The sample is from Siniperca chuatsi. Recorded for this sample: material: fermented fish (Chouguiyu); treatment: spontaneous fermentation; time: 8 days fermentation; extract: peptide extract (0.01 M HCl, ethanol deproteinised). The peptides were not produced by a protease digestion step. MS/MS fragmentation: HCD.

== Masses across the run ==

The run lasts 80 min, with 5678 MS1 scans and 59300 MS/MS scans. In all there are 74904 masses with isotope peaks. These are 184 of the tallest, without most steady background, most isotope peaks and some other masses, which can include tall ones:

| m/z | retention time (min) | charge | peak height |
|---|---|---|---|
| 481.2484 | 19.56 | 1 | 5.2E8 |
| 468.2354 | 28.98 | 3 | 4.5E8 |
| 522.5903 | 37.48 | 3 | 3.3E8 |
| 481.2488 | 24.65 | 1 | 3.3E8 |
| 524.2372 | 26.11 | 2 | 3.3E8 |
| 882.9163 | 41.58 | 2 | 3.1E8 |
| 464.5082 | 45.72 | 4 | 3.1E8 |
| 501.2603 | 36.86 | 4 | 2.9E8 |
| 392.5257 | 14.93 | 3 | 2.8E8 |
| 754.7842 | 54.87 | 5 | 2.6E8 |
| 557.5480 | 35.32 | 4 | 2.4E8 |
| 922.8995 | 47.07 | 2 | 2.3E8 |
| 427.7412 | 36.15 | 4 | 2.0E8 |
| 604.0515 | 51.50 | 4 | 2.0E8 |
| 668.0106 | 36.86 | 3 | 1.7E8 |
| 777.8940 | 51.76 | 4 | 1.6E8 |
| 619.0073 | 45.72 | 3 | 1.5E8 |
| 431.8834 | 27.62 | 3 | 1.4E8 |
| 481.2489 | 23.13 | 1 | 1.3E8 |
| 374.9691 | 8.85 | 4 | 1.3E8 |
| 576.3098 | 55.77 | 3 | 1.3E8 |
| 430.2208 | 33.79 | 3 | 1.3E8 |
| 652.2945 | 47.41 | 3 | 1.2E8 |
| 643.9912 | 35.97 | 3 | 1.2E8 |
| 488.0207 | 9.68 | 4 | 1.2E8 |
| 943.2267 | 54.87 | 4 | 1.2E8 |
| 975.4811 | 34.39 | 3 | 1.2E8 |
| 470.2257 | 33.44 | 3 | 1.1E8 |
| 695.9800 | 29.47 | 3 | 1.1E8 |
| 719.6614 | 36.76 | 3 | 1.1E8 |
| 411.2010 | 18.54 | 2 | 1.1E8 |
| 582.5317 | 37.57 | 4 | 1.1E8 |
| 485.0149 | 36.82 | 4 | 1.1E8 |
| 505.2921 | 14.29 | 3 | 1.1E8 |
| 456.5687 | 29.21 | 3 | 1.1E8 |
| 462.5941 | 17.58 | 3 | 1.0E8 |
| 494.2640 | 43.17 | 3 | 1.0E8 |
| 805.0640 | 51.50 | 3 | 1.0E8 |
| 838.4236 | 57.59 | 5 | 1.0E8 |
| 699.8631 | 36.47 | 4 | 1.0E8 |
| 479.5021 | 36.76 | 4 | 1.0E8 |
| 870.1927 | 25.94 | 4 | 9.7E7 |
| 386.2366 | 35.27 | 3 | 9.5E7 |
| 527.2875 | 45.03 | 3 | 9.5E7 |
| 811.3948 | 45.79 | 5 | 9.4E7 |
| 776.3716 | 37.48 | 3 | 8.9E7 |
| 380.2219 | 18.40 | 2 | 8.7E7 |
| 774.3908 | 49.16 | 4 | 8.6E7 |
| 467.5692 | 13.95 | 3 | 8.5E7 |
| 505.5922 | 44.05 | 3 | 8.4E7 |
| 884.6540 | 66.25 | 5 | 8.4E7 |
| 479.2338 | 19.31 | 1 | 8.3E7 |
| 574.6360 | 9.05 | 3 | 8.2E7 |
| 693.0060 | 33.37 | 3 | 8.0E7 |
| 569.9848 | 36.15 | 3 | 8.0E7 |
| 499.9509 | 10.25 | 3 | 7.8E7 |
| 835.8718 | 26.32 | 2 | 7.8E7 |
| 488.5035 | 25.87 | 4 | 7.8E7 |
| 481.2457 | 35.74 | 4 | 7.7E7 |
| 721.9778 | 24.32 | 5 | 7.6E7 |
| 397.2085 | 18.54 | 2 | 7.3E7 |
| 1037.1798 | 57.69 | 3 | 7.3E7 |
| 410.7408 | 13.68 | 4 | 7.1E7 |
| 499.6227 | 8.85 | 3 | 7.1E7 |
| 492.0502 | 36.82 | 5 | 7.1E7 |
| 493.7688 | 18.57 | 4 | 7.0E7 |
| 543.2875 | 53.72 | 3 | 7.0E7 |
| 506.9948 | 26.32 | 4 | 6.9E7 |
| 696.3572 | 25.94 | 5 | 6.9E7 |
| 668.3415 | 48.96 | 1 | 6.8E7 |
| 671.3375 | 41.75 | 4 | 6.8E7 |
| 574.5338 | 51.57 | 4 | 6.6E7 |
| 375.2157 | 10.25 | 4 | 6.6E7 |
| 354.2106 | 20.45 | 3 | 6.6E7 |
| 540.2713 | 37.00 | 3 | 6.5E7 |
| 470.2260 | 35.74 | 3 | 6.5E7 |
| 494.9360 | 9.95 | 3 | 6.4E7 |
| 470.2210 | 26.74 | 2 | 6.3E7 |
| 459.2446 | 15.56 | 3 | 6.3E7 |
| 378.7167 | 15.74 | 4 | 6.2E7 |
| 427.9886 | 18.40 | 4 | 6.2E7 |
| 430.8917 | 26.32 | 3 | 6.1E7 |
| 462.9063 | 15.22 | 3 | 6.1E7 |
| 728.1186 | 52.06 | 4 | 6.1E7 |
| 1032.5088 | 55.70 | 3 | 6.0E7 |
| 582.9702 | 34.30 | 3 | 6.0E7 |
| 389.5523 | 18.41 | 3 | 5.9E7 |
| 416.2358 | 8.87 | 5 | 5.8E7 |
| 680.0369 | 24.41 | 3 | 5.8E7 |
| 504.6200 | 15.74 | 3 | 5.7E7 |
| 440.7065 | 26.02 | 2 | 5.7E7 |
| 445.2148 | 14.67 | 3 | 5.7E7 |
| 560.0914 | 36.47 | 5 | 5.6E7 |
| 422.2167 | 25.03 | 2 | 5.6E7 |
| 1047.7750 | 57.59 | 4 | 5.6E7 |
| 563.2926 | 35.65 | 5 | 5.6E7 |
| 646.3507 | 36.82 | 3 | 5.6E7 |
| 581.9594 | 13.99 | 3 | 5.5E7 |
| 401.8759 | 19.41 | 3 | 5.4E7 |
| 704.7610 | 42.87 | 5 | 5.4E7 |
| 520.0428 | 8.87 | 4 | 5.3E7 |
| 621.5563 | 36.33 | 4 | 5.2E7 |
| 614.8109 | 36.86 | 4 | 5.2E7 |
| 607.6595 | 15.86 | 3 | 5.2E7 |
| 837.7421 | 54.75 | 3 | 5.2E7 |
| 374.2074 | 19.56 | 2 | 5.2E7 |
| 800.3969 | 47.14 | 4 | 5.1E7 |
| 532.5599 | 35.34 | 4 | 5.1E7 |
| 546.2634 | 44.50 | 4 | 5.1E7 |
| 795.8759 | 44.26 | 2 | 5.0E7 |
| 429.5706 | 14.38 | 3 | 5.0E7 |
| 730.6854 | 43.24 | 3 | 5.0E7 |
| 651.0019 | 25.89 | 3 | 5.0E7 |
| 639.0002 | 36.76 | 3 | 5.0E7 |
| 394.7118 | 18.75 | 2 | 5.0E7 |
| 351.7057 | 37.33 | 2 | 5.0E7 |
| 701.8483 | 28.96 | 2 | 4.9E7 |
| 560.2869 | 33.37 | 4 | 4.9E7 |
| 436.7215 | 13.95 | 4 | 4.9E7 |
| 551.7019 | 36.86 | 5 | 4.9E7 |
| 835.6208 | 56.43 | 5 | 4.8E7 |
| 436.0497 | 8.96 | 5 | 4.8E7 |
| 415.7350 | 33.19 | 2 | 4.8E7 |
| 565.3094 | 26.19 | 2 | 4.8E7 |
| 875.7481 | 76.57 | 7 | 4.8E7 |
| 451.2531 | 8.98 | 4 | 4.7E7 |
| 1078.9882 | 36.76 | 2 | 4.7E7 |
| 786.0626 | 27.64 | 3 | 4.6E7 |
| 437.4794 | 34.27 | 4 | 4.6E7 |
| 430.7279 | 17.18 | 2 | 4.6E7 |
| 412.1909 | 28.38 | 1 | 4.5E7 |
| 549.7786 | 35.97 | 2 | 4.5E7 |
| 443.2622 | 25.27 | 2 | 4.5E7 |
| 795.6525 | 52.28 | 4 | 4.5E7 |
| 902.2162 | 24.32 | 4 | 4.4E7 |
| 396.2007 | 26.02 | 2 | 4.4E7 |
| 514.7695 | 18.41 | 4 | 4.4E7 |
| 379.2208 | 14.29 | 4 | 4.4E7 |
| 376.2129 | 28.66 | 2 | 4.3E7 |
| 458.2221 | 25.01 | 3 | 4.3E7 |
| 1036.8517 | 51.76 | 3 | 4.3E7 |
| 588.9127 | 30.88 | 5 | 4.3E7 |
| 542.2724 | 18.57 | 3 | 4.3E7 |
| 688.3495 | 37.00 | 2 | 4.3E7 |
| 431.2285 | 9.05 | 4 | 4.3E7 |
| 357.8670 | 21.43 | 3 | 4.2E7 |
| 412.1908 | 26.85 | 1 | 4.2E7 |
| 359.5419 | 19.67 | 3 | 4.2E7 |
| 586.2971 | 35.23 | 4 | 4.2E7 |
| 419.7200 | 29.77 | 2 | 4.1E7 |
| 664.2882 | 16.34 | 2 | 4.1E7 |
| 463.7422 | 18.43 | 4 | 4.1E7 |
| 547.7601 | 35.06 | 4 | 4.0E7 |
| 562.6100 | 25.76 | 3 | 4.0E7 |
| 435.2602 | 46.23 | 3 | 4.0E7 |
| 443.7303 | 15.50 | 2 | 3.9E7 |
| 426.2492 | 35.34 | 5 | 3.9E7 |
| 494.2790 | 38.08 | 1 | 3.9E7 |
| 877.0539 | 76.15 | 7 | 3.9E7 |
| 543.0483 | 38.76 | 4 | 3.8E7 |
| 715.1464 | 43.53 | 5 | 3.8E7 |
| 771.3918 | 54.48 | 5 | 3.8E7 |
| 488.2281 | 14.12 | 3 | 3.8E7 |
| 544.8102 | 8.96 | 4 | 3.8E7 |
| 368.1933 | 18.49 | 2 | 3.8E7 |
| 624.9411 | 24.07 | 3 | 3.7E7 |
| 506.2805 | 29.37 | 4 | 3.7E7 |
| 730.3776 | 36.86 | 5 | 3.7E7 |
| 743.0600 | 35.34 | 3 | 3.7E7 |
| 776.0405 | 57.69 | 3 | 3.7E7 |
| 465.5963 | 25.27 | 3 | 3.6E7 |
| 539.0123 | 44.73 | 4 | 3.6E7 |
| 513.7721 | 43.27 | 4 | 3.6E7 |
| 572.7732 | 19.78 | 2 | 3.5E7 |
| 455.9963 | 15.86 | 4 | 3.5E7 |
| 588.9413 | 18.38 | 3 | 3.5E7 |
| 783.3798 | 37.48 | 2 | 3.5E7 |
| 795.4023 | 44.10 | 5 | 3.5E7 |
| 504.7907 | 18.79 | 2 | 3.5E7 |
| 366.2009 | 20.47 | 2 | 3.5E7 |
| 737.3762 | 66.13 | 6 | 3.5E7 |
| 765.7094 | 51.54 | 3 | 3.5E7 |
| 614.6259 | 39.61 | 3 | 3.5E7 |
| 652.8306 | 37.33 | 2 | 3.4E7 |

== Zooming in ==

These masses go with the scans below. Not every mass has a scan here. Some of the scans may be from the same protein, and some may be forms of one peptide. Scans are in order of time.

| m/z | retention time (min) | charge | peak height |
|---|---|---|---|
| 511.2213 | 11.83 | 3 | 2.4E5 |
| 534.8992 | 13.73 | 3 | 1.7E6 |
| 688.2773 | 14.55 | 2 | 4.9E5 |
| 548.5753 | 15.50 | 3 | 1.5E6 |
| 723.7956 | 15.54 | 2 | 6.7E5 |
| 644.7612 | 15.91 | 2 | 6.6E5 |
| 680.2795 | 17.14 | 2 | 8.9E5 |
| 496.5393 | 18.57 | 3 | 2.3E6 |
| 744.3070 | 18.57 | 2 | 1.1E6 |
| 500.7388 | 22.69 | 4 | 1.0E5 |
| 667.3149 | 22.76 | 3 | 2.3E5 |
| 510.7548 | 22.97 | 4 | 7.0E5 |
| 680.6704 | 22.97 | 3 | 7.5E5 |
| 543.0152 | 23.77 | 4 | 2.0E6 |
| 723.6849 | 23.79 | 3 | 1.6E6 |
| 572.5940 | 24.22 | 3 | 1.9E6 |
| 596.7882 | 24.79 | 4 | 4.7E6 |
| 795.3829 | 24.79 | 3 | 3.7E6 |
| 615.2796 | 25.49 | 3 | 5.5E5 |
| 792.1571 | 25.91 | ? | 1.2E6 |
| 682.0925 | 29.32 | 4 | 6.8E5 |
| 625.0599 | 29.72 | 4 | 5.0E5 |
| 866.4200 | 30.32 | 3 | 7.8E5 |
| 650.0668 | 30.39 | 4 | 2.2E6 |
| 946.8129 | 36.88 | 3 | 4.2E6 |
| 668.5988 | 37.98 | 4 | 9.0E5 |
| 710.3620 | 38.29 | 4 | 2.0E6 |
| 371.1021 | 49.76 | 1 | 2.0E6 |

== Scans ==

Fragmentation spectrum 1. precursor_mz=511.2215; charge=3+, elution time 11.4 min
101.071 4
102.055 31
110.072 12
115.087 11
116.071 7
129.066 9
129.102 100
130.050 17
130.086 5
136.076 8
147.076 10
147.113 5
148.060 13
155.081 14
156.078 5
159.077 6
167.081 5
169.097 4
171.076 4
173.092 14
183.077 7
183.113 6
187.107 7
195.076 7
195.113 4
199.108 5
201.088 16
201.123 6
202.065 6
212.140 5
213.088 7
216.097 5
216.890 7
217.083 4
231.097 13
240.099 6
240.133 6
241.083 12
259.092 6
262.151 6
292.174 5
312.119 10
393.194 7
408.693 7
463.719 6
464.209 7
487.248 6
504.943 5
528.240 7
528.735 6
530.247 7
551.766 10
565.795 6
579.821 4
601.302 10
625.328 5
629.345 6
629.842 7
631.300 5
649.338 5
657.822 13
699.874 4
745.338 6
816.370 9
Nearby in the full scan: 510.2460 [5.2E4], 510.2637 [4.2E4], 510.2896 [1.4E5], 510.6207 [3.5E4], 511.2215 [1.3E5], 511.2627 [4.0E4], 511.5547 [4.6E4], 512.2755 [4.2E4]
Proposed peptide: EEAEEQANTHMSR
P(correct): 99%
Peak identities:
- 262.151: y2
- 393.194: y3
- 530.247: y4
- 631.300: y5
- 745.338: y6
- 816.370: y7
- 408.693: y7²⁺
- 259.092: b2
- 463.719: y8-H2O²⁺
- 464.209: y8-NH3²⁺
- 528.240: y9-H2O²⁺
- 528.735: y9-NH3²⁺
- 241.083: b2-H2O
- 312.119: b3-H2O
- 102.055: a1
- 231.097: a2
- 101.071: immonium Q
- 110.072: immonium H

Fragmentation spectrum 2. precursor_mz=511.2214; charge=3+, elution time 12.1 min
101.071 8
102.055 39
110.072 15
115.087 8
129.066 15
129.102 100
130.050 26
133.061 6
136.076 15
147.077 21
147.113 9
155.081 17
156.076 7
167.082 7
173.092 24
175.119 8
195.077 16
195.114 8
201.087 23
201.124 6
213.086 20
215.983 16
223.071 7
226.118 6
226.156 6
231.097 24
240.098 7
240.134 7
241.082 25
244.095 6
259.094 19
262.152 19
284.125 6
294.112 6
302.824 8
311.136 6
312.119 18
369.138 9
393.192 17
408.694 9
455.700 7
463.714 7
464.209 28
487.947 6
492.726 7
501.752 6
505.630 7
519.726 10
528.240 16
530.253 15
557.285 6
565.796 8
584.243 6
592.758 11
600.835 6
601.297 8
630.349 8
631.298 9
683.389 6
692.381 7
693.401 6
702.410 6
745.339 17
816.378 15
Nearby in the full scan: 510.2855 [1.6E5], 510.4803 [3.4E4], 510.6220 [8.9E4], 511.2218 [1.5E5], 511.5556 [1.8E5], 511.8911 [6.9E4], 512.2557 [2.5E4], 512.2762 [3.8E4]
Same precursor as scan 1. Shared peaks include that scan's b2, y2, y3, y4, y5, y6, y7 and y7²⁺.
Proposed peptide: EEAEEQANTHMSR
P(correct): 99%
Peak identities:
- 175.119: y1
- 262.152: y2
- 393.192: y3
- 530.253: y4
- 631.298: y5
- 745.339: y6
- 816.378: y7
- 408.694: y7²⁺
- 259.094: b2
- 463.714: y8-H2O²⁺
- 464.209: y8-NH3²⁺
- 528.240: y9-H2O²⁺
- 592.758: y10-H2O²⁺
- 241.082: b2-H2O
- 312.119: b3-H2O
- 102.055: a1
- 231.097: a2
- 101.071: immonium Q
- 110.072: immonium H

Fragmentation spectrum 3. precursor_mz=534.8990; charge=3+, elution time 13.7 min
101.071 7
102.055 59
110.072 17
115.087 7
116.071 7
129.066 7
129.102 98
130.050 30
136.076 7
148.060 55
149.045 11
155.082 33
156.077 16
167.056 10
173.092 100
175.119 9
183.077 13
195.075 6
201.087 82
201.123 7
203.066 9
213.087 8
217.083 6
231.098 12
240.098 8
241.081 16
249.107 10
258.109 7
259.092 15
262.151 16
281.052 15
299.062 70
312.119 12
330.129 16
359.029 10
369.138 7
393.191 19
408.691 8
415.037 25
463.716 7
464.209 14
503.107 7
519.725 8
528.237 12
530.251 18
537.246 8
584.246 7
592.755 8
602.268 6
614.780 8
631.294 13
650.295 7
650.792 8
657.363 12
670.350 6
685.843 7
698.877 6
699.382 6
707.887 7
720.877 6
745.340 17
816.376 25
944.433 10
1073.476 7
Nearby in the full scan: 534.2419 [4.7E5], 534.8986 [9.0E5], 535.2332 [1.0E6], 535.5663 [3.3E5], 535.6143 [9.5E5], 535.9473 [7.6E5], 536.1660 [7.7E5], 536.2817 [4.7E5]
Relative to scan 1, the neutral mass is about 71.03 Da heavier. Recurring here: that scan's y2, y3, y4, y5, y6, y7 and y7²⁺. Shifted by that mass: that scan's b2 to 330.129 (b3 here).
Proposed peptide: AEEAEEQANTHMSR
P(correct): 99%
Peak identities:
- 175.119: y1
- 262.151: y2
- 393.191: y3
- 530.251: y4
- 631.294: y5
- 745.340: y6
- 816.376: y7
- 408.691: y7²⁺
- 944.433: y8
- 1073.476: y9
- 537.246: y9²⁺
- 201.087: b2
- 330.129: b3
- 463.716: y8-H2O²⁺
- 464.209: y8-NH3²⁺
- 528.237: y9-H2O²⁺
- 592.755: y10-H2O²⁺
- 183.077: b2-H2O
- 312.119: b3-H2O
- 173.092: a2
- 101.071: immonium Q
- 102.055: immonium E
- 110.072: immonium H

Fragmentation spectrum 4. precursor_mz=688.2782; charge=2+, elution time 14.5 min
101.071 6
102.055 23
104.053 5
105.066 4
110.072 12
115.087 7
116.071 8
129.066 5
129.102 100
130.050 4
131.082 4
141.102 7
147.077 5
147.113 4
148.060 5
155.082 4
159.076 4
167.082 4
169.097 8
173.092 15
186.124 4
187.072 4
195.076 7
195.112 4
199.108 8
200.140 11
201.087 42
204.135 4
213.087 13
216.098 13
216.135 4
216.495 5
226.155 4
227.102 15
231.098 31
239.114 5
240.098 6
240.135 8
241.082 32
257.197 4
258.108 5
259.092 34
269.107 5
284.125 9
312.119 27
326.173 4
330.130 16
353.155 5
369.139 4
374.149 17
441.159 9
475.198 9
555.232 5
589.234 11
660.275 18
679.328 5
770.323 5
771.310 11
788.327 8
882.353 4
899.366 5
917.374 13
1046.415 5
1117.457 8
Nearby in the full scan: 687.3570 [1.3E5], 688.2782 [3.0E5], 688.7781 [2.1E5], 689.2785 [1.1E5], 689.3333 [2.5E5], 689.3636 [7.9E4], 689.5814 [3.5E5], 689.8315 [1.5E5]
Compared with scan 2, this peptide measures about 156.10 Da lighter. The peaks in common include scan 2's b2. Shifted by that mass: scan 2's y4 to 374.149 (y3 here), y5 to 475.198 (y4 here), y6 to 589.234 (y5 here), y7 to 660.275 (y6 here).
Proposed peptide: EEAEEQANTHMS
P(correct): 99%
Peak identities:
- 374.149: y3
- 475.198: y4
- 589.234: y5
- 660.275: y6
- 788.327: y7
- 917.374: y8
- 1046.415: y9
- 1117.457: y10
- 259.092: b2
- 330.130: b3
- 770.323: y7-H2O
- 771.310: y7-NH3
- 899.366: y8-H2O
- 241.082: b2-H2O
- 312.119: b3-H2O
- 441.159: b4-H2O
- 102.055: a1
- 231.098: a2
- 173.092: int EA-CO
- 201.087: int EA
- 216.098: int NT
- 239.114: int TH
- 240.098: int EQ-H2O
- 258.108: int EQ
- 269.107: int HM
- 353.155: int NTH
- 101.071: immonium Q
- 104.053: immonium M
- 110.072: immonium H

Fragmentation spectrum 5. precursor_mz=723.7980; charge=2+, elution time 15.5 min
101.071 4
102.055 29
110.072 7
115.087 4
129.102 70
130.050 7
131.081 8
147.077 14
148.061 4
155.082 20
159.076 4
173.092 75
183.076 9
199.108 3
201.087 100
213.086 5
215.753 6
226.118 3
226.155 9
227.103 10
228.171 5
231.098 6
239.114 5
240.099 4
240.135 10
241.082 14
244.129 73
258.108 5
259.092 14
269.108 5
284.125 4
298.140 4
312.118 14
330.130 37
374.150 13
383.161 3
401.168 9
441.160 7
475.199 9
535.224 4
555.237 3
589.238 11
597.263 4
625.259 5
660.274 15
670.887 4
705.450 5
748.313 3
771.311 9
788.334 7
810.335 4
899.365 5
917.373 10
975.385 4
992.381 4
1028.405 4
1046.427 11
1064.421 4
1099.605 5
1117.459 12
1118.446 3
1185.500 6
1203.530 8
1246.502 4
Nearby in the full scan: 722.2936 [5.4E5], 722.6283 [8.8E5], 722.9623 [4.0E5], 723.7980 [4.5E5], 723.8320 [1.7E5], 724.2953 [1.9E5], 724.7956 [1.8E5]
Compared with scan 4, this peptide measures about 71.04 Da heavier. Recurring here: that scan's y3, y4, y5, y6, y7, y8, y9 and y10. Moved by the same mass: scan 4's b2 to 330.130 (b3 here), b3 to 401.168 (b4 here).
Proposed peptide: AEEAEEQANTHMS
P(correct): 99%
Peak identities:
- 374.150: y3
- 475.199: y4
- 589.238: y5
- 660.274: y6
- 788.334: y7
- 917.373: y8
- 1046.427: y9
- 1117.459: y10
- 1246.502: y11
- 201.087: b2
- 330.130: b3
- 401.168: b4
- 771.311: y7-NH3
- 899.365: y8-H2O
- 1028.405: y9-H2O
- 183.076: b2-H2O
- 312.118: b3-H2O
- 383.161: b4-H2O
- 173.092: a2
- 231.098: int EE-CO
- 239.114: int TH
- 240.099: int EQ-H2O
- 241.082: int EE-H2O
- 258.108: int EQ
- 259.092: int EE
- 269.108: int HM
- 101.071: immonium Q
- 102.055: immonium E
- 110.072: immonium H

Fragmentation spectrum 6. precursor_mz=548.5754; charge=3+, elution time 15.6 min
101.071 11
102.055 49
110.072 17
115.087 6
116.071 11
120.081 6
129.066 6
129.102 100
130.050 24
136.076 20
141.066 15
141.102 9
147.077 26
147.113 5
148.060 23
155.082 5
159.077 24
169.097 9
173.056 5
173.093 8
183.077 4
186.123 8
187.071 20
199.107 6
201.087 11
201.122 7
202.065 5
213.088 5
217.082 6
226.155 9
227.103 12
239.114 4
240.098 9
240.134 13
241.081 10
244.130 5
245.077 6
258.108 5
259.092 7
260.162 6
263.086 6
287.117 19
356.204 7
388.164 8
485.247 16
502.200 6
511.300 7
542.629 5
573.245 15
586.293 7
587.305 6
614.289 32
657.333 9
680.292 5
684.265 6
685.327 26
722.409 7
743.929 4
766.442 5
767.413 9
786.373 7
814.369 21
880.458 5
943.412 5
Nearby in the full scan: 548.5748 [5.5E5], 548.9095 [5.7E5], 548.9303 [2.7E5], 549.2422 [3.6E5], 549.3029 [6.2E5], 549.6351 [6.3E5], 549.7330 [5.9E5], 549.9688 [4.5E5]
Proposed peptide: RQAEEAEEQANTHM
P(correct): 99%
Peak identities:
- 287.117: y2
- 388.164: y3
- 573.245: y5
- 356.204: b3
- 485.247: b4
- 614.289: b5
- 685.327: b6
- 814.369: b7
- 943.412: b8
- 586.293: a5
- 657.333: a6
- 786.373: a7
- 101.071: immonium Q
- 102.055: immonium E
- 110.072: immonium H

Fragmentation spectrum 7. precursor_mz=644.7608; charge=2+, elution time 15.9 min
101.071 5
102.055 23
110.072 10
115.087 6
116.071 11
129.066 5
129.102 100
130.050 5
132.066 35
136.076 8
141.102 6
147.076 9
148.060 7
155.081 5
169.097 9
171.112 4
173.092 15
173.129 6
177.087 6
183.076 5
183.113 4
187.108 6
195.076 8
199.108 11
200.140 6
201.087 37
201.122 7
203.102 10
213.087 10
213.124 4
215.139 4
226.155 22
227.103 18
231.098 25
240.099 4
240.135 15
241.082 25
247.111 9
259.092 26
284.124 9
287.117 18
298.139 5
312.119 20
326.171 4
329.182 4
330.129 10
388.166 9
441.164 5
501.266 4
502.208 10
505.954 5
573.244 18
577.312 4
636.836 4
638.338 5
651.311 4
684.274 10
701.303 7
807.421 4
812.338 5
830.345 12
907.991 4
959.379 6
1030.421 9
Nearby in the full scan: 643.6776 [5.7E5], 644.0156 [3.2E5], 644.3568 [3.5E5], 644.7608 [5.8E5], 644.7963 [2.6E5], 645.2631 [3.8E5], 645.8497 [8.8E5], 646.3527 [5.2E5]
Against scan 4, the neutral mass is about 87.03 Da lighter. Recurring here: scan 4's b2 and b3. Moved by the same mass: scan 4's y3 to 287.117 (y2 here), y4 to 388.166 (y3 here), y5 to 502.208 (y4 here), y6 to 573.244 (y5 here), y7 to 701.303 (y6 here).
Proposed peptide: EEAEEQANTHM
P(correct): 99%
Peak identities:
- 287.117: y2
- 388.166: y3
- 502.208: y4
- 573.244: y5
- 701.303: y6
- 830.345: y7
- 959.379: y8
- 1030.421: y9
- 259.092: b2
- 330.129: b3
- 684.274: y6-NH3
- 812.338: y7-H2O
- 241.082: b2-H2O
- 312.119: b3-H2O
- 441.164: b4-H2O
- 102.055: a1
- 231.098: a2
- 101.071: immonium Q
- 110.072: immonium H

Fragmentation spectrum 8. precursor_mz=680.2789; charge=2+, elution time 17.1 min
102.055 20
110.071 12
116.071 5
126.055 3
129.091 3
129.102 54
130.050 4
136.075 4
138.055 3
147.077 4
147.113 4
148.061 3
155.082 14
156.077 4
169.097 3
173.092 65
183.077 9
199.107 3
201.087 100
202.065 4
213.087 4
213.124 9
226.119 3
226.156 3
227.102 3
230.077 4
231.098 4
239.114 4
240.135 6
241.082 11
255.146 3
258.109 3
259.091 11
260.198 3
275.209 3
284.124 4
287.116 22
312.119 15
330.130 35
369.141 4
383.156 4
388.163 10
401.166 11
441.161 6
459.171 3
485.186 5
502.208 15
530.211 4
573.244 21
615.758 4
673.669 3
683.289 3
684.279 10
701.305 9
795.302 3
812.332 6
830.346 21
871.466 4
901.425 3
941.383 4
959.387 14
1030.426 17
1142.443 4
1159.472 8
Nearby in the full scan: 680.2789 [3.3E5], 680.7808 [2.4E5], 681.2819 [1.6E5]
Compared with scan 7, the neutral mass is about 71.04 Da heavier. Recurring here: scan 7's y2, y3, y4, y5, y6, y7, y8 and y9. Moved by the same mass: that scan's b2 to 330.130 (b3 here), b3 to 401.166 (b4 here).
Proposed peptide: AEEAEEQANTHM
P(correct): 99%
Peak identities:
- 287.116: y2
- 388.163: y3
- 502.208: y4
- 573.244: y5
- 701.305: y6
- 830.346: y7
- 959.387: y8
- 1030.426: y9
- 1159.472: y10
- 201.087: b2
- 330.130: b3
- 401.166: b4
- 530.211: b5
- 485.186: y4-NH3
- 683.289: y6-H2O
- 684.279: y6-NH3
- 812.332: y7-H2O
- 941.383: y8-H2O
- 1142.443: y10-NH3
- 183.077: b2-H2O
- 312.119: b3-H2O
- 383.156: b4-H2O
- 173.092: a2
- 231.098: int EE-CO
- 239.114: int TH
- 241.082: int EE-H2O
- 258.109: int EQ
- 259.091: int EE
- 459.171: int EEAE
- 102.055: immonium E
- 110.071: immonium H

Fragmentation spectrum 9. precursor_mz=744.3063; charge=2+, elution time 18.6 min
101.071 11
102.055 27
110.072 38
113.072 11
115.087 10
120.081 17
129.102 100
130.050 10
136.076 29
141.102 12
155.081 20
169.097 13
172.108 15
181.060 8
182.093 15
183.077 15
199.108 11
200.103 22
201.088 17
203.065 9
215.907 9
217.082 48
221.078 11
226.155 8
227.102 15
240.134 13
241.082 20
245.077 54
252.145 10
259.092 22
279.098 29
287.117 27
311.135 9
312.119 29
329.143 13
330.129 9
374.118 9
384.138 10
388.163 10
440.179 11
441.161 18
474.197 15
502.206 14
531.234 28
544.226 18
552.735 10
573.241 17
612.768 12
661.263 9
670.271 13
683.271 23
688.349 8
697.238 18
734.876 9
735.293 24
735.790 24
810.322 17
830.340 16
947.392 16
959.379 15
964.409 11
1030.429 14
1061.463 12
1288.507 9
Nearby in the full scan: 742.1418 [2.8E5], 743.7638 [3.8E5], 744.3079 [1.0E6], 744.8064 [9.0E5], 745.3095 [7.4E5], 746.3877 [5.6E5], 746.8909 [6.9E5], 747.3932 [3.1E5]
Compared with scan 8, the neutral mass is about 128.05 Da heavier. Recurring here: scan 8's y2, y3, y4, y5, y7, y8 and y9. Shifted by that mass: scan 8's b2 to 329.143 (b3 here).
Proposed peptide: QAEEAEEQANTHM
P(correct): 99%
Peak identities:
- 287.117: y2
- 388.163: y3
- 502.206: y4
- 573.241: y5
- 830.340: y7
- 959.379: y8
- 1030.429: y9
- 1288.507: y11
- 200.103: b2
- 329.143: b3
- 182.093: b2-H2O
- 183.077: b2-NH3
- 311.135: b3-H2O
- 312.119: b3-NH3
- 440.179: b4-H2O
- 441.161: b4-NH3
- 661.263: b12-NH3²⁺
- 101.071: a1
- 172.108: a2
- 735.293: precursor-H2O²⁺
- 735.790: precursor-NH3²⁺
- 330.129: int AEE
- 102.055: immonium E
- 110.072: immonium H

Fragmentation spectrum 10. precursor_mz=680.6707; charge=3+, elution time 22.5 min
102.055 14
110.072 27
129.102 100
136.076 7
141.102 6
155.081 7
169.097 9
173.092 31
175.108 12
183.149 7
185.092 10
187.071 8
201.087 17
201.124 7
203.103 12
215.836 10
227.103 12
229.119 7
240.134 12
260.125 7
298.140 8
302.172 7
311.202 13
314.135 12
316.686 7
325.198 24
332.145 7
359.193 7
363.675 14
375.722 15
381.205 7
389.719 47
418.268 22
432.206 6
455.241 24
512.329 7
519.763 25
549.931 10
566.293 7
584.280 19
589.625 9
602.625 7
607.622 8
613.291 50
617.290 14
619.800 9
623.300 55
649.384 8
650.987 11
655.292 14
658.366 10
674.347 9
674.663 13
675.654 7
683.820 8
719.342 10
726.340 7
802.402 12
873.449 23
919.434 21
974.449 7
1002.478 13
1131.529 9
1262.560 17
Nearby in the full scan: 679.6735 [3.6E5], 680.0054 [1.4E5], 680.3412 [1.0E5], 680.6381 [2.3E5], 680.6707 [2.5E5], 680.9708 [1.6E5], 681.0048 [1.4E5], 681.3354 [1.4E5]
Proposed peptide: RKVQHEMEEAQERADIA
P(correct): 99%
Peak identities:
- 674.347: y6
- 802.402: y7
- 873.449: y8
- 1002.478: y9
- 1131.529: y10
- 1262.560: y11
- 512.329: b4
- 649.384: b5
- 325.198: b5²⁺
- 389.719: b6²⁺
- 455.241: b7²⁺
- 519.763: b8²⁺
- 584.280: b9²⁺
- 619.800: b10²⁺
- 683.820: b11²⁺
- 919.434: b15²⁺
- 316.686: b5-NH3²⁺
- 381.205: b6-NH3²⁺
- 674.663: precursor-H2O³⁺
- 102.055: immonium E
- 110.072: immonium H

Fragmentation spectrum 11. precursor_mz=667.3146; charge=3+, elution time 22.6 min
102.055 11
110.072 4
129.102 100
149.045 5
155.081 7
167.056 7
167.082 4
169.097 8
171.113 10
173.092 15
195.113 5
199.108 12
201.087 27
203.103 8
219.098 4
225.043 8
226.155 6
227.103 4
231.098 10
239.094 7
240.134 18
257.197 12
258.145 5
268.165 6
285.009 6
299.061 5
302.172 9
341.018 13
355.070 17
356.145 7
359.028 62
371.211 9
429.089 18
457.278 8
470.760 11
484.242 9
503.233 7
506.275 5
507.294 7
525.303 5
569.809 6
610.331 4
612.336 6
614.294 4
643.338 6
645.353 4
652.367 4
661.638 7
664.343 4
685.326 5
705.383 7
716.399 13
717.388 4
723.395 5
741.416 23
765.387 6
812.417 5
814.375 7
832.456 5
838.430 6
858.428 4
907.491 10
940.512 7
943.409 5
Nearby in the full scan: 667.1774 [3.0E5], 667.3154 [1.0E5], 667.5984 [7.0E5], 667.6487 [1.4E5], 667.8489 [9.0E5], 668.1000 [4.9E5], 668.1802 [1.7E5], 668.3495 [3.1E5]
Against scan 6, this peptide measures about 356.22 Da heavier. The peaks in common include scan 6's b5, b6, b7 and b8. Shifted by that mass: that scan's y2 to 643.338 (y5 here).
Proposed peptide: RQAEEAEEQANTHMSRL
P(correct): 90%
Peak identities:
- 506.275: y4
- 643.338: y5
- 858.428: y7
- 614.294: b5
- 685.326: b6
- 814.375: b7
- 943.409: b8
- 661.638: precursor-NH3³⁺
- 102.055: immonium E
- 110.072: immonium H

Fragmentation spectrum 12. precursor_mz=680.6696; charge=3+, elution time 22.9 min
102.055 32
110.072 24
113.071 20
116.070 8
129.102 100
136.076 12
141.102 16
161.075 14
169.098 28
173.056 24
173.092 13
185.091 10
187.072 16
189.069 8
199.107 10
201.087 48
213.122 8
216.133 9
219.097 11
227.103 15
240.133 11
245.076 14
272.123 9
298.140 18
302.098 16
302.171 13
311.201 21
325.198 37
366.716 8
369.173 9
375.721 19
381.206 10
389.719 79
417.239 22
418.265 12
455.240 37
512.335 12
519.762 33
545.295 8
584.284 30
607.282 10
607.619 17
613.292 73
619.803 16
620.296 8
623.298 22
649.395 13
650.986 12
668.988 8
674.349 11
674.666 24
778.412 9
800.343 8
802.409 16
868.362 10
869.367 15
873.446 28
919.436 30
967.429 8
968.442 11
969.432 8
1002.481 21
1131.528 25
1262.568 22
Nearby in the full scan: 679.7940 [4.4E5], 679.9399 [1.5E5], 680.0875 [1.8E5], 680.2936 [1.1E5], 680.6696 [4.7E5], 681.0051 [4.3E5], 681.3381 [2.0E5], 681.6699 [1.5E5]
Same precursor as scan 10 and at about the same time. Shared peaks include that scan's b10²⁺, b15²⁺, y6, y7, y8, y9, y10 and y11.
Proposed peptide: RKVQHEMEEAQERADIA
P(correct): 99%
Peak identities:
- 674.349: y6
- 802.409: y7
- 873.446: y8
- 1002.481: y9
- 1131.528: y10
- 1262.568: y11
- 512.335: b4
- 649.395: b5
- 325.198: b5²⁺
- 389.719: b6²⁺
- 455.240: b7²⁺
- 519.762: b8²⁺
- 584.284: b9²⁺
- 619.803: b10²⁺
- 919.436: b15²⁺
- 381.206: b6-NH3²⁺
- 674.666: precursor-H2O³⁺
- 102.055: immonium E
- 110.072: immonium H

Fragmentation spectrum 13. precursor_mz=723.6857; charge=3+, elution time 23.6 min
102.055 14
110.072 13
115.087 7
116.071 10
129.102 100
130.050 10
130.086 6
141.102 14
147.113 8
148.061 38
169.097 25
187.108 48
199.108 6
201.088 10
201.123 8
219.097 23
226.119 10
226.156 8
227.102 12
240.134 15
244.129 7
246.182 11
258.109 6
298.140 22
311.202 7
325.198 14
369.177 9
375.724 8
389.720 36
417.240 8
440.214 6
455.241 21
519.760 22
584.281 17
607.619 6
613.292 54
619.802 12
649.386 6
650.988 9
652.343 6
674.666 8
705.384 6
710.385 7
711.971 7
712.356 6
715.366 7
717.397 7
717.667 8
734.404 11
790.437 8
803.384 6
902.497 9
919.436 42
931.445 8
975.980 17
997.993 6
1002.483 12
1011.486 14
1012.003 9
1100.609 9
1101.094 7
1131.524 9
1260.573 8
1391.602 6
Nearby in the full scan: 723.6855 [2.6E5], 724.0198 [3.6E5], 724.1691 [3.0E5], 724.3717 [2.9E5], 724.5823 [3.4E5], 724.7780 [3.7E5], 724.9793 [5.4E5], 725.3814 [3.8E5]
Compared with scan 10, this peptide measures about 129.04 Da heavier. Shared peaks include that scan's b5, b5²⁺, b6²⁺, b7²⁺, b8²⁺, b9²⁺, b10²⁺ and b15²⁺. Moved by the same mass: that scan's y6 to 803.384 (y7 here), y7 to 931.445 (y8 here), y8 to 1002.483 (y9 here), y9 to 1131.524 (y10 here), y10 to 1260.573 (y11 here).
Proposed peptide: RKVQHEMEEAQERADIAE
P(correct): 99%
Peak identities:
- 148.061: y1
- 219.097: y2
- 803.384: y7
- 931.445: y8
- 1002.483: y9
- 1131.524: y10
- 1260.573: y11
- 1391.602: y12
- 649.386: b5
- 325.198: b5²⁺
- 389.720: b6²⁺
- 455.241: b7²⁺
- 519.760: b8²⁺
- 584.281: b9²⁺
- 619.802: b10²⁺
- 919.436: b15²⁺
- 975.980: b16²⁺
- 1011.486: b17²⁺
- 130.050: y1-H2O
- 201.088: y2-H2O
- 717.667: precursor-H2O³⁺
- 102.055: immonium E
- 110.072: immonium H

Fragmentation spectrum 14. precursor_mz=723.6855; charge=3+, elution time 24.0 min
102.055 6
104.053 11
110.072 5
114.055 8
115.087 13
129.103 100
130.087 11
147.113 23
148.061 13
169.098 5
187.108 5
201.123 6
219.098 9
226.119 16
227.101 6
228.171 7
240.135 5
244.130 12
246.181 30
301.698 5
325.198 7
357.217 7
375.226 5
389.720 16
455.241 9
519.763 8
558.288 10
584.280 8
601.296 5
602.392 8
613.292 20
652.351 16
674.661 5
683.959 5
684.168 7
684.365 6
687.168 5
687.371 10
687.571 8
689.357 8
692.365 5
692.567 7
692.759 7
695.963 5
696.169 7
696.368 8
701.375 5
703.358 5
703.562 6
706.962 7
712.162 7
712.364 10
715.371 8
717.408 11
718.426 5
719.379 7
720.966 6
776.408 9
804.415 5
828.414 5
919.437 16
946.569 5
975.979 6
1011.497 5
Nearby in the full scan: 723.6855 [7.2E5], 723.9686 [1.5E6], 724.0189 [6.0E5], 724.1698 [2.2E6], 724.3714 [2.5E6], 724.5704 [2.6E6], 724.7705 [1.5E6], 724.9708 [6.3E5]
Same precursor as scan 13 and at about the same time. The peaks in common include that scan's b7²⁺, b8²⁺, b9²⁺, b15²⁺, b16²⁺, b17²⁺, y1 and y2.
Proposed peptide: RKVQHEMEEAQERADIAE
P(correct): 90%
Peak identities:
- 148.061: y1
- 219.098: y2
- 325.198: b5²⁺
- 389.720: b6²⁺
- 455.241: b7²⁺
- 519.763: b8²⁺
- 584.280: b9²⁺
- 919.437: b15²⁺
- 975.979: b16²⁺
- 1011.497: b17²⁺
- 102.055: immonium E
- 104.053: immonium M
- 110.072: immonium H

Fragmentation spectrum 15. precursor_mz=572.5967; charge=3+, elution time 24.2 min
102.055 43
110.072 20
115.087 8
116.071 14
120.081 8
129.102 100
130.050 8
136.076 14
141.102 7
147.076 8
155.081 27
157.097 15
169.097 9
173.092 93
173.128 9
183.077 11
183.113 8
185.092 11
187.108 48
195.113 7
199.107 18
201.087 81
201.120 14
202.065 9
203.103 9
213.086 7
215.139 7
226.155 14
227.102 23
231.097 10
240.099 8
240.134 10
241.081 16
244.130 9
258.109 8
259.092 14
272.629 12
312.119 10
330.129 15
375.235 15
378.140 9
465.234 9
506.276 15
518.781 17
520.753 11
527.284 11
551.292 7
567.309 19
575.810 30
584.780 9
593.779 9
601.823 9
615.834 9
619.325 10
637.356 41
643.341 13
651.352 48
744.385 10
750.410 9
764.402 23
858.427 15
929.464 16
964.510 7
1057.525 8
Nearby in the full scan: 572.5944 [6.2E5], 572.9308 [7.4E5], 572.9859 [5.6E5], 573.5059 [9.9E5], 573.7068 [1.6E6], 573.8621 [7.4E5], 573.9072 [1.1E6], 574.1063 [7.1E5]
Relative to scan 3, this peptide measures about 113.09 Da heavier. Recurring here: scan 3's b2 and b3. Moved by the same mass: that scan's y2 to 375.235 (y3 here), y3 to 506.276 (y4 here), y4 to 643.341 (y5 here), y5 to 744.385 (y6 here), y6 to 858.427 (y7 here).
Proposed peptide: AEEAEEQANTHMSRL
P(correct): 99%
Peak identities:
- 375.235: y3
- 506.276: y4
- 643.341: y5
- 744.385: y6
- 858.427: y7
- 929.464: y8
- 465.234: y8²⁺
- 1057.525: y9
- 593.779: y10²⁺
- 201.087: b2
- 330.129: b3
- 520.753: y9-NH3²⁺
- 584.780: y10-H2O²⁺
- 183.077: b2-H2O
- 312.119: b3-H2O
- 173.092: a2
- 102.055: immonium E
- 110.072: immonium H

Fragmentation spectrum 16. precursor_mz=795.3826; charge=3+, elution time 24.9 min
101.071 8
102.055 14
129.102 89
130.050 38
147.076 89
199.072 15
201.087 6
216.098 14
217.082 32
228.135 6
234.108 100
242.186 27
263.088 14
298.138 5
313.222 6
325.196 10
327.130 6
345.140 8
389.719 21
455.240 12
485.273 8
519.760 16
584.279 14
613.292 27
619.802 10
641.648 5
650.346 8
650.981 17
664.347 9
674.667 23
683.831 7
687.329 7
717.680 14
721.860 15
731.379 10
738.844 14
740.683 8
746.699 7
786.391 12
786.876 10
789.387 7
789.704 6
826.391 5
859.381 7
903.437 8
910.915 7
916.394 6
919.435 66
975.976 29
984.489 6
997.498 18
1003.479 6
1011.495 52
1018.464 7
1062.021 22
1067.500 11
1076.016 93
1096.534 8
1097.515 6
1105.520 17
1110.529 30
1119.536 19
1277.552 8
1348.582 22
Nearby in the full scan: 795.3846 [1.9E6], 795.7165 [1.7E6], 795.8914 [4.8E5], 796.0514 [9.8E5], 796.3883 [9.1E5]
Against scan 13, the neutral mass is about 215.09 Da heavier. Shared peaks include that scan's b6²⁺, b7²⁺, b8²⁺, b9²⁺, b10²⁺, b15²⁺, b16²⁺ and b17²⁺.
Proposed peptide: RKVQHEMEEAQERADIAESQ
P(correct): 99%
Peak identities:
- 147.076: y1
- 234.108: y2
- 325.196: b5²⁺
- 389.719: b6²⁺
- 455.240: b7²⁺
- 519.760: b8²⁺
- 584.279: b9²⁺
- 619.802: b10²⁺
- 683.831: b11²⁺
- 919.435: b15²⁺
- 975.976: b16²⁺
- 1011.495: b17²⁺
- 1076.016: b18²⁺
- 1119.536: b19²⁺
- 130.050: y1-NH3
- 216.098: y2-H2O
- 217.082: y2-NH3
- 345.140: y3-H2O
- 1105.520: y19-H2O²⁺
- 910.915: b15-NH3²⁺
- 1067.500: b18-NH3²⁺
- 1110.529: b19-H2O²⁺
- 789.704: precursor-NH3³⁺
- 201.087: int EA
- 228.135: int VQ
- 101.071: immonium Q
- 102.055: immonium E
Likely co-fragmented peptide: LKAGDSDGDGKIGIDE/2 at m/z 795.39, with b2 242.186, y2 263.088, b3 313.222, b5 485.273, b7 687.329, b9 859.381, y9 903.437, b10 916.394, y10 1018.464, y13 1277.552, y14 1348.582

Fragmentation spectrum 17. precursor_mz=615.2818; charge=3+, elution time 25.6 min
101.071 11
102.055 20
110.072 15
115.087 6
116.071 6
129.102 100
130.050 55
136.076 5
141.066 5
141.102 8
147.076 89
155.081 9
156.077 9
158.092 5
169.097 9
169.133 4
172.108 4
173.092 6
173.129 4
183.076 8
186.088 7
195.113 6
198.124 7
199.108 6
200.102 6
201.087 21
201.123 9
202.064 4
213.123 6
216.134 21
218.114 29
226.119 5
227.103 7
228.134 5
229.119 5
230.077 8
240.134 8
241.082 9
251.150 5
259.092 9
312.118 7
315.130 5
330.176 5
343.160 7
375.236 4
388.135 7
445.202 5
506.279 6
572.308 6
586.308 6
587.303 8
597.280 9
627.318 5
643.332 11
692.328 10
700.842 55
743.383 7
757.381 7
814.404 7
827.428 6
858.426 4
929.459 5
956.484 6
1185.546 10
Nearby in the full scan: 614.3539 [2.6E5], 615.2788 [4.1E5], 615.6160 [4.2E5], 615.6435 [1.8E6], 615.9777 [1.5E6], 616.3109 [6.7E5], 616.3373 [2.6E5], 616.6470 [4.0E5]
Relative to scan 15, this peptide measures about 128.06 Da heavier. Recurring here: scan 15's y3, y4, y5, y7 and y8.
Proposed peptide: QAEEAEEQANTHMSRL
P(correct): 90%
Peak identities:
- 375.236: y3
- 506.279: y4
- 643.332: y5
- 858.426: y7
- 929.459: y8
- 200.102: b2
- 183.076: b2-NH3
- 312.118: b3-NH3
- 101.071: a1
- 172.108: a2
- 102.055: immonium E
- 110.072: immonium H

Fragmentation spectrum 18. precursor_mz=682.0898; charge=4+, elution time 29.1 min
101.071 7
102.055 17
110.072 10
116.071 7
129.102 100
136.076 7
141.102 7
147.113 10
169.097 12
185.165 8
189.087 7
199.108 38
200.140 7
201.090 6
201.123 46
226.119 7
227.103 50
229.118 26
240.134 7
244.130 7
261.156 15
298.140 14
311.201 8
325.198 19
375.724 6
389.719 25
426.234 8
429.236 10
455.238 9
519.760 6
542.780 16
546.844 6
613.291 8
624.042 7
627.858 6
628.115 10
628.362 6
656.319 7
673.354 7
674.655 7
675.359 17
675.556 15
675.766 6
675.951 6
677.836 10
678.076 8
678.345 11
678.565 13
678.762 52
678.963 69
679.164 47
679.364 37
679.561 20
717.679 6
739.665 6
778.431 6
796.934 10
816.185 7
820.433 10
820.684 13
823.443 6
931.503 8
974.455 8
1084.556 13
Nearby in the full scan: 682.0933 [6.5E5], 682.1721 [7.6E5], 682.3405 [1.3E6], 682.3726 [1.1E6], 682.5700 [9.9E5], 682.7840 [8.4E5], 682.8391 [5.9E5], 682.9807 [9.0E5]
Against scan 16, the neutral mass is about 341.20 Da heavier. Shared peaks include scan 16's b5²⁺, b6²⁺, b7²⁺ and b8²⁺.
Proposed peptide: RKVQHEMEEAQERADIAESQVNK
P(correct): 90%
Peak identities:
- 147.113: y1
- 261.156: y2
- 974.455: y17²⁺
- 325.198: b5²⁺
- 778.431: b6
- 389.719: b6²⁺
- 455.238: b7²⁺
- 519.760: b8²⁺
- 613.291: b15³⁺
- 717.679: b18³⁺
- 129.102: y1-H2O
- 244.130: y2-NH3
- 677.836: precursor-NH3⁴⁺
- 101.071: immonium Q
- 102.055: immonium E
- 110.072: immonium H

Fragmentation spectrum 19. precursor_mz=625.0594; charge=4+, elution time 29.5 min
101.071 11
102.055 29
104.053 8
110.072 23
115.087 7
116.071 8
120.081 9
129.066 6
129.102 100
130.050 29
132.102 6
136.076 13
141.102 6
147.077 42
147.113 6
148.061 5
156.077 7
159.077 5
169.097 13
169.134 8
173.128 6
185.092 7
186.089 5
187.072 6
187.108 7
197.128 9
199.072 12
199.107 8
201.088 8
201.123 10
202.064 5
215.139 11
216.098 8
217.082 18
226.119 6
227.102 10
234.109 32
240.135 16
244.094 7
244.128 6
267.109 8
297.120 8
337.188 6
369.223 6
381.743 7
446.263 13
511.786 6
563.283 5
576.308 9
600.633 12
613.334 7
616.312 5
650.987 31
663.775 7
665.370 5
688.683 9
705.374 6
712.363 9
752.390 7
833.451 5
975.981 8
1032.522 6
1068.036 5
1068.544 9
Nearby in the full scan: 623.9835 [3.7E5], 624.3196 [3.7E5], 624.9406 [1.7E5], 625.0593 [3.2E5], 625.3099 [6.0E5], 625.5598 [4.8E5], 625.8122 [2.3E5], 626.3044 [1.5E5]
Against scan 16, the neutral mass is about 113.08 Da heavier. Recurring here: scan 16's y1 and y2. Shifted by that mass, divided by the ion's charge: scan 16's b5²⁺ to 381.743 (b6²⁺ here), b6²⁺ to 446.263 (b7²⁺ here), b7²⁺ to 511.786 (b8²⁺ here), b8²⁺ to 576.308 (b9²⁺ here), b15²⁺ to 975.981 (b16²⁺ here).
Proposed peptide: LRKVQHEMEEAQERADIAESQ
P(correct): 90%
Peak identities:
- 147.077: y1
- 234.109: y2
- 381.743: b6²⁺
- 446.263: b7²⁺
- 511.786: b8²⁺
- 576.308: b9²⁺
- 975.981: b16²⁺
- 650.987: b16³⁺
- 1032.522: b17²⁺
- 688.683: b17³⁺
- 1068.036: b18²⁺
- 712.363: b18³⁺
- 129.066: y1-H2O
- 130.050: y1-NH3
- 216.098: y2-H2O
- 217.082: y2-NH3
- 101.071: immonium Q
- 102.055: immonium E
- 104.053: immonium M
- 110.072: immonium H
- 1068.544: b18²⁺ iso1

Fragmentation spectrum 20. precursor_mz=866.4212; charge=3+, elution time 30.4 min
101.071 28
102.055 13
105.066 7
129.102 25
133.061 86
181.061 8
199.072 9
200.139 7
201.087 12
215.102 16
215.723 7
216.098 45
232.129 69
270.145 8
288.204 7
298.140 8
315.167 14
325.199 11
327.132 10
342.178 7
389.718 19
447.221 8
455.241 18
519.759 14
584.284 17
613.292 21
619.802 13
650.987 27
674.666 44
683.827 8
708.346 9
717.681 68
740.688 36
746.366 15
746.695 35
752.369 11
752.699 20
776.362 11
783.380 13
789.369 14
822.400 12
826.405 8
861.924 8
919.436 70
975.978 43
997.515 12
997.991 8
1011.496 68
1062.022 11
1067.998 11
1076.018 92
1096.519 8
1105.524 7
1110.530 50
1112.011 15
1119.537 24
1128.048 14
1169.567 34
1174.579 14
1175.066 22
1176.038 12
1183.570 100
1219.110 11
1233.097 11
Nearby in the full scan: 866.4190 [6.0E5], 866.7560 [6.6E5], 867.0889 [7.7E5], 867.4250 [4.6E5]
Against scan 18, the neutral mass is about 128.09 Da lighter. Recurring here: scan 18's b5²⁺, b6²⁺, b7²⁺ and b8²⁺.
Proposed peptide: RKVQHEMEEAQERADIAESQVN
P(correct): 99%
Peak identities:
- 133.061: y1
- 232.129: y2
- 447.221: y4
- 325.199: b5²⁺
- 389.718: b6²⁺
- 455.241: b7²⁺
- 519.759: b8²⁺
- 584.284: b9²⁺
- 619.802: b10²⁺
- 683.827: b11²⁺
- 826.405: b13²⁺
- 861.924: b14²⁺
- 919.436: b15²⁺
- 975.978: b16²⁺
- 1011.496: b17²⁺
- 1076.018: b18²⁺
- 1119.537: b19²⁺
- 1183.570: b20²⁺
- 1233.097: b21²⁺
- 215.102: y2-NH3
- 342.178: y3-H2O
- 1110.530: b19-H2O²⁺
- 201.087: int EA
- 216.098: int SQ
- 315.167: int SQV
- 101.071: immonium Q
- 102.055: immonium E

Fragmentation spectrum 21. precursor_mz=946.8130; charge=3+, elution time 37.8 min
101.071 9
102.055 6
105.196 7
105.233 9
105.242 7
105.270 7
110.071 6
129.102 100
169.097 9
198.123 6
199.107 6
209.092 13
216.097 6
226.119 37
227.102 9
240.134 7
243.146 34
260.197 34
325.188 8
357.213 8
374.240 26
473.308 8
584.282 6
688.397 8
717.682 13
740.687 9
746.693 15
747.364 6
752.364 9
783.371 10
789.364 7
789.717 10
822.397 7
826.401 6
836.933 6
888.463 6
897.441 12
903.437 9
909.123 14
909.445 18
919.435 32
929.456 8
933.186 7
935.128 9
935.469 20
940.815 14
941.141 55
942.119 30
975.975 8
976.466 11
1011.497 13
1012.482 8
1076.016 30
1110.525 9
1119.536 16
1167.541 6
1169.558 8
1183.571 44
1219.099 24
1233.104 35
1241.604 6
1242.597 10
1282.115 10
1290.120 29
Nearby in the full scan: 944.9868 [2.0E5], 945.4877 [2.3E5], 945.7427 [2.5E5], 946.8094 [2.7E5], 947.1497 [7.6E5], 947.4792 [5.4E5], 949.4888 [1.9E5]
Relative to scan 20, this peptide measures about 241.18 Da heavier. The peaks in common include scan 20's b13²⁺, b15²⁺, b16²⁺, b17²⁺, b18²⁺, b19²⁺, b20²⁺ and b21²⁺. Moved by the same mass: that scan's y1 to 374.240 (y3 here), y2 to 473.308 (y4 here), y4 to 688.397 (y6 here).
Proposed peptide: RKVQHEMEEAQERADIAESQVNKL
P(correct): 90%
Peak identities:
- 260.197: y2
- 374.240: y3
- 473.308: y4
- 688.397: y6
- 584.282: b9²⁺
- 826.401: b13²⁺
- 919.435: b15²⁺
- 975.975: b16²⁺
- 1011.497: b17²⁺
- 1076.016: b18²⁺
- 1119.536: b19²⁺
- 1183.571: b20²⁺
- 1233.104: b21²⁺
- 1290.120: b22²⁺
- 357.213: y3-NH3
- 1110.525: b19-H2O²⁺
- 940.815: precursor-H2O³⁺
- 941.141: precursor-NH3³⁺
- 216.097: int SQ
- 243.146: int NK
- 101.071: immonium Q
- 102.055: immonium E
- 110.071: immonium H

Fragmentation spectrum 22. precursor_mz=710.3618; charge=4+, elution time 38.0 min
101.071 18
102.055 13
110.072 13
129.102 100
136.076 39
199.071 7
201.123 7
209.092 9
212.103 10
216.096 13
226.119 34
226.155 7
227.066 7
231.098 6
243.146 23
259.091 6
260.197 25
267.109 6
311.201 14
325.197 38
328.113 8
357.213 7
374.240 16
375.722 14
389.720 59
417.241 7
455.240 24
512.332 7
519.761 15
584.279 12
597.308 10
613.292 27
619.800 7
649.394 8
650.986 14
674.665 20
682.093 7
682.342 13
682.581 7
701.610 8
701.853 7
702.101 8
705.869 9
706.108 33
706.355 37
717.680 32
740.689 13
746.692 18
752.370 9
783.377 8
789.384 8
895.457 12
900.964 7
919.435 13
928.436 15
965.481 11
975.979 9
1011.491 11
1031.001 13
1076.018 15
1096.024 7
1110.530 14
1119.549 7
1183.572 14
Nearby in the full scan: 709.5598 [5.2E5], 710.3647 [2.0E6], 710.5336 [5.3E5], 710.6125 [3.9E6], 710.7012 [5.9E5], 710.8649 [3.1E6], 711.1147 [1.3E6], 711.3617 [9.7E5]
Same neutral mass as scan 21, at another charge and at about the same time. Shared peaks include that scan's b9²⁺, b15²⁺, b16²⁺, b17²⁺, b18²⁺, b20²⁺, y2 and y3.
Proposed peptide: RKVQHEMEEAQERADIAESQVNKL
P(correct): 98%
Peak identities:
- 260.197: y2
- 374.240: y3
- 900.964: y16²⁺
- 965.481: y17²⁺
- 1031.001: y18²⁺
- 512.332: b4
- 649.394: b5
- 325.197: b5²⁺
- 389.720: b6²⁺
- 455.240: b7²⁺
- 519.761: b8²⁺
- 584.279: b9²⁺
- 619.800: b10²⁺
- 919.435: b15²⁺
- 613.292: b15³⁺
- 975.979: b16²⁺
- 650.986: b16³⁺
- 1011.491: b17²⁺
- 674.665: b17³⁺
- 1076.018: b18²⁺
- 717.680: b18³⁺
- 746.692: b19³⁺
- 1183.572: b20²⁺
- 789.384: b20³⁺
- 357.213: y3-NH3
- 1110.530: b19-H2O²⁺
- 706.108: precursor-NH3⁴⁺
- 216.096: int SQ
- 231.098: int EE-CO
- 243.146: int NK
- 259.091: int EE
- 267.109: int HE
- 101.071: immonium Q
- 102.055: immonium E
- 110.072: immonium H
- 706.355: precursor-NH3⁴⁺ iso1

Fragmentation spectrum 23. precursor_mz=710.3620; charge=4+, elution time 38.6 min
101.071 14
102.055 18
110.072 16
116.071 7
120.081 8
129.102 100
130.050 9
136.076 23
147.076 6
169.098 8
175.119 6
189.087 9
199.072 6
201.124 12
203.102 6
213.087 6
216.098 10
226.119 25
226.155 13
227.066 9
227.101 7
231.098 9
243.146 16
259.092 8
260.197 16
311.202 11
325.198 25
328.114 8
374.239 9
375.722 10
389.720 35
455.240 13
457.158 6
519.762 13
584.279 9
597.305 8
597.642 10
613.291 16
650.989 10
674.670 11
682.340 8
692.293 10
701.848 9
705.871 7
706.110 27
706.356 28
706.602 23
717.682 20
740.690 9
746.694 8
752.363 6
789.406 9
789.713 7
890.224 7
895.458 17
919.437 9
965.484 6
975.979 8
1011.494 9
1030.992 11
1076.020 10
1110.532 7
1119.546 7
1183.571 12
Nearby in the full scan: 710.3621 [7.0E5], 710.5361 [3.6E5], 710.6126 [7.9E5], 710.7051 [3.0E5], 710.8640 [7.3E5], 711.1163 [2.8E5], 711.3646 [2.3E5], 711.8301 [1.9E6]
The same precursor as scan 22. Recurring here: that scan's b18²⁺, b18³⁺, b19³⁺, b20²⁺, y2, y3, y17²⁺ and y18²⁺.
Proposed peptide: RKVQHEMEEAQERADIAESQVNKL
P(correct): 98%
Peak identities:
- 260.197: y2
- 374.239: y3
- 965.484: y17²⁺
- 1030.992: y18²⁺
- 325.198: b5²⁺
- 389.720: b6²⁺
- 455.240: b7²⁺
- 519.762: b8²⁺
- 584.279: b9²⁺
- 919.437: b15²⁺
- 613.291: b15³⁺
- 975.979: b16²⁺
- 650.989: b16³⁺
- 1011.494: b17²⁺
- 674.670: b17³⁺
- 1076.020: b18²⁺
- 717.682: b18³⁺
- 1119.546: b19²⁺
- 746.694: b19³⁺
- 1183.571: b20²⁺
- 1110.532: b19-H2O²⁺
- 705.871: precursor-H2O⁴⁺
- 706.110: precursor-NH3⁴⁺
- 101.071: immonium Q
- 102.055: immonium E
- 110.072: immonium H
- 706.356: precursor-NH3⁴⁺ iso1
- 706.602: precursor-NH3⁴⁺ iso2

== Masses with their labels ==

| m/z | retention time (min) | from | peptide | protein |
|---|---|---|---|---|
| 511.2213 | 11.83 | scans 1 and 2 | EEAEEQANTHMSR | Fast skeletal muscle myosin heavy chain isoform 3 (G0YU50) |
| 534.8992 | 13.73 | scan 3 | AEEAEEQANTHMSR | Fast skeletal muscle myosin heavy chain isoform 3 (G0YU50) |
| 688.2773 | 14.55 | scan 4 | EEAEEQANTHMS | Fast skeletal muscle myosin heavy chain isoform 3 (G0YU50) |
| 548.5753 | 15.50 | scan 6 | RQAEEAEEQANTHM | Fast skeletal muscle myosin heavy chain isoform 3 (G0YU50) |
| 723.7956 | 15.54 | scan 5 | AEEAEEQANTHMS | Fast skeletal muscle myosin heavy chain isoform 3 (G0YU50) |
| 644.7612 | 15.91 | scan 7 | EEAEEQANTHM | Fast skeletal muscle myosin heavy chain isoform 3 (G0YU50) |
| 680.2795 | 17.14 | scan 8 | AEEAEEQANTHM | Fast skeletal muscle myosin heavy chain isoform 3 (G0YU50) |
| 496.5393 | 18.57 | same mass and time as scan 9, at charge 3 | QAEEAEEQANTHM | Fast skeletal muscle myosin heavy chain isoform 3 (G0YU50) |
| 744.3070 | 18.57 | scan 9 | QAEEAEEQANTHM | Fast skeletal muscle myosin heavy chain isoform 3 (G0YU50) |
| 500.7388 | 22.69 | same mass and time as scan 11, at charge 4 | RQAEEAEEQANTHMSRL | Fast skeletal muscle myosin heavy chain isoform 3 (G0YU50) |
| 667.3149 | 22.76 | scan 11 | RQAEEAEEQANTHMSRL | Fast skeletal muscle myosin heavy chain isoform 3 (G0YU50) |
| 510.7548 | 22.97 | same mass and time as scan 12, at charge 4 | RKVQHEMEEAQERADIA | Fast skeletal muscle myosin heavy chain isoform 3 (G0YU50) |
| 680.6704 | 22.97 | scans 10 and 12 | RKVQHEMEEAQERADIA | Fast skeletal muscle myosin heavy chain isoform 3 (G0YU50) |
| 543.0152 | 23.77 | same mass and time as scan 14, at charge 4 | RKVQHEMEEAQERADIAE | Fast skeletal muscle myosin heavy chain isoform 3 (G0YU50) |
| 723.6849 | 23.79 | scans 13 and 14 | RKVQHEMEEAQERADIAE | Fast skeletal muscle myosin heavy chain isoform 3 (G0YU50) |
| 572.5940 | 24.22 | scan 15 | AEEAEEQANTHMSRL | Fast skeletal muscle myosin heavy chain isoform 3 (G0YU50) |
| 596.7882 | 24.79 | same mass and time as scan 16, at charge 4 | RKVQHEMEEAQERADIAESQ | Fast skeletal muscle myosin heavy chain isoform 3 (G0YU50) |
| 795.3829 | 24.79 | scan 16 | RKVQHEMEEAQERADIAESQ | Fast skeletal muscle myosin heavy chain isoform 3 (G0YU50) |
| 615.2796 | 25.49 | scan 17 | QAEEAEEQANTHMSRL | Fast skeletal muscle myosin heavy chain isoform 3 (G0YU50) |
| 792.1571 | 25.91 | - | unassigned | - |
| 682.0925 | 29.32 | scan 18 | RKVQHEMEEAQERADIAESQVNK | Fast skeletal muscle myosin heavy chain isoform 3 (G0YU50) |
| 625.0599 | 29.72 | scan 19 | LRKVQHEMEEAQERADIAESQ | Fast skeletal muscle myosin heavy chain isoform 3 (G0YU50) |
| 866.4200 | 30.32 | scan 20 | RKVQHEMEEAQERADIAESQVN | Fast skeletal muscle myosin heavy chain isoform 3 (G0YU50) |
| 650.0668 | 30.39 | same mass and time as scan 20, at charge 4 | RKVQHEMEEAQERADIAESQVN | Fast skeletal muscle myosin heavy chain isoform 3 (G0YU50) |
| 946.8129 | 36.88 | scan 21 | RKVQHEMEEAQERADIAESQVNKL | Fast skeletal muscle myosin heavy chain isoform 3 (G0YU50) |
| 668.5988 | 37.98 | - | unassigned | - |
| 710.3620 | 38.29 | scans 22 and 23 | RKVQHEMEEAQERADIAESQVNKL | Fast skeletal muscle myosin heavy chain isoform 3 (G0YU50) |
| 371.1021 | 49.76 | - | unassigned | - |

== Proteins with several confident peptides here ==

- Scans 1, 2, 3, 4, 5, 6, 7, 8, 9, 10, 11, 12, 13, 14, 15, 16, 17, 18, 19, 20, 21, 22 and 23: 18 peptides of Fast skeletal muscle myosin heavy chain isoform 3 (G0YU50, Siniperca chuatsi). These scans cover residues 1883-1923 of its 1937 residues.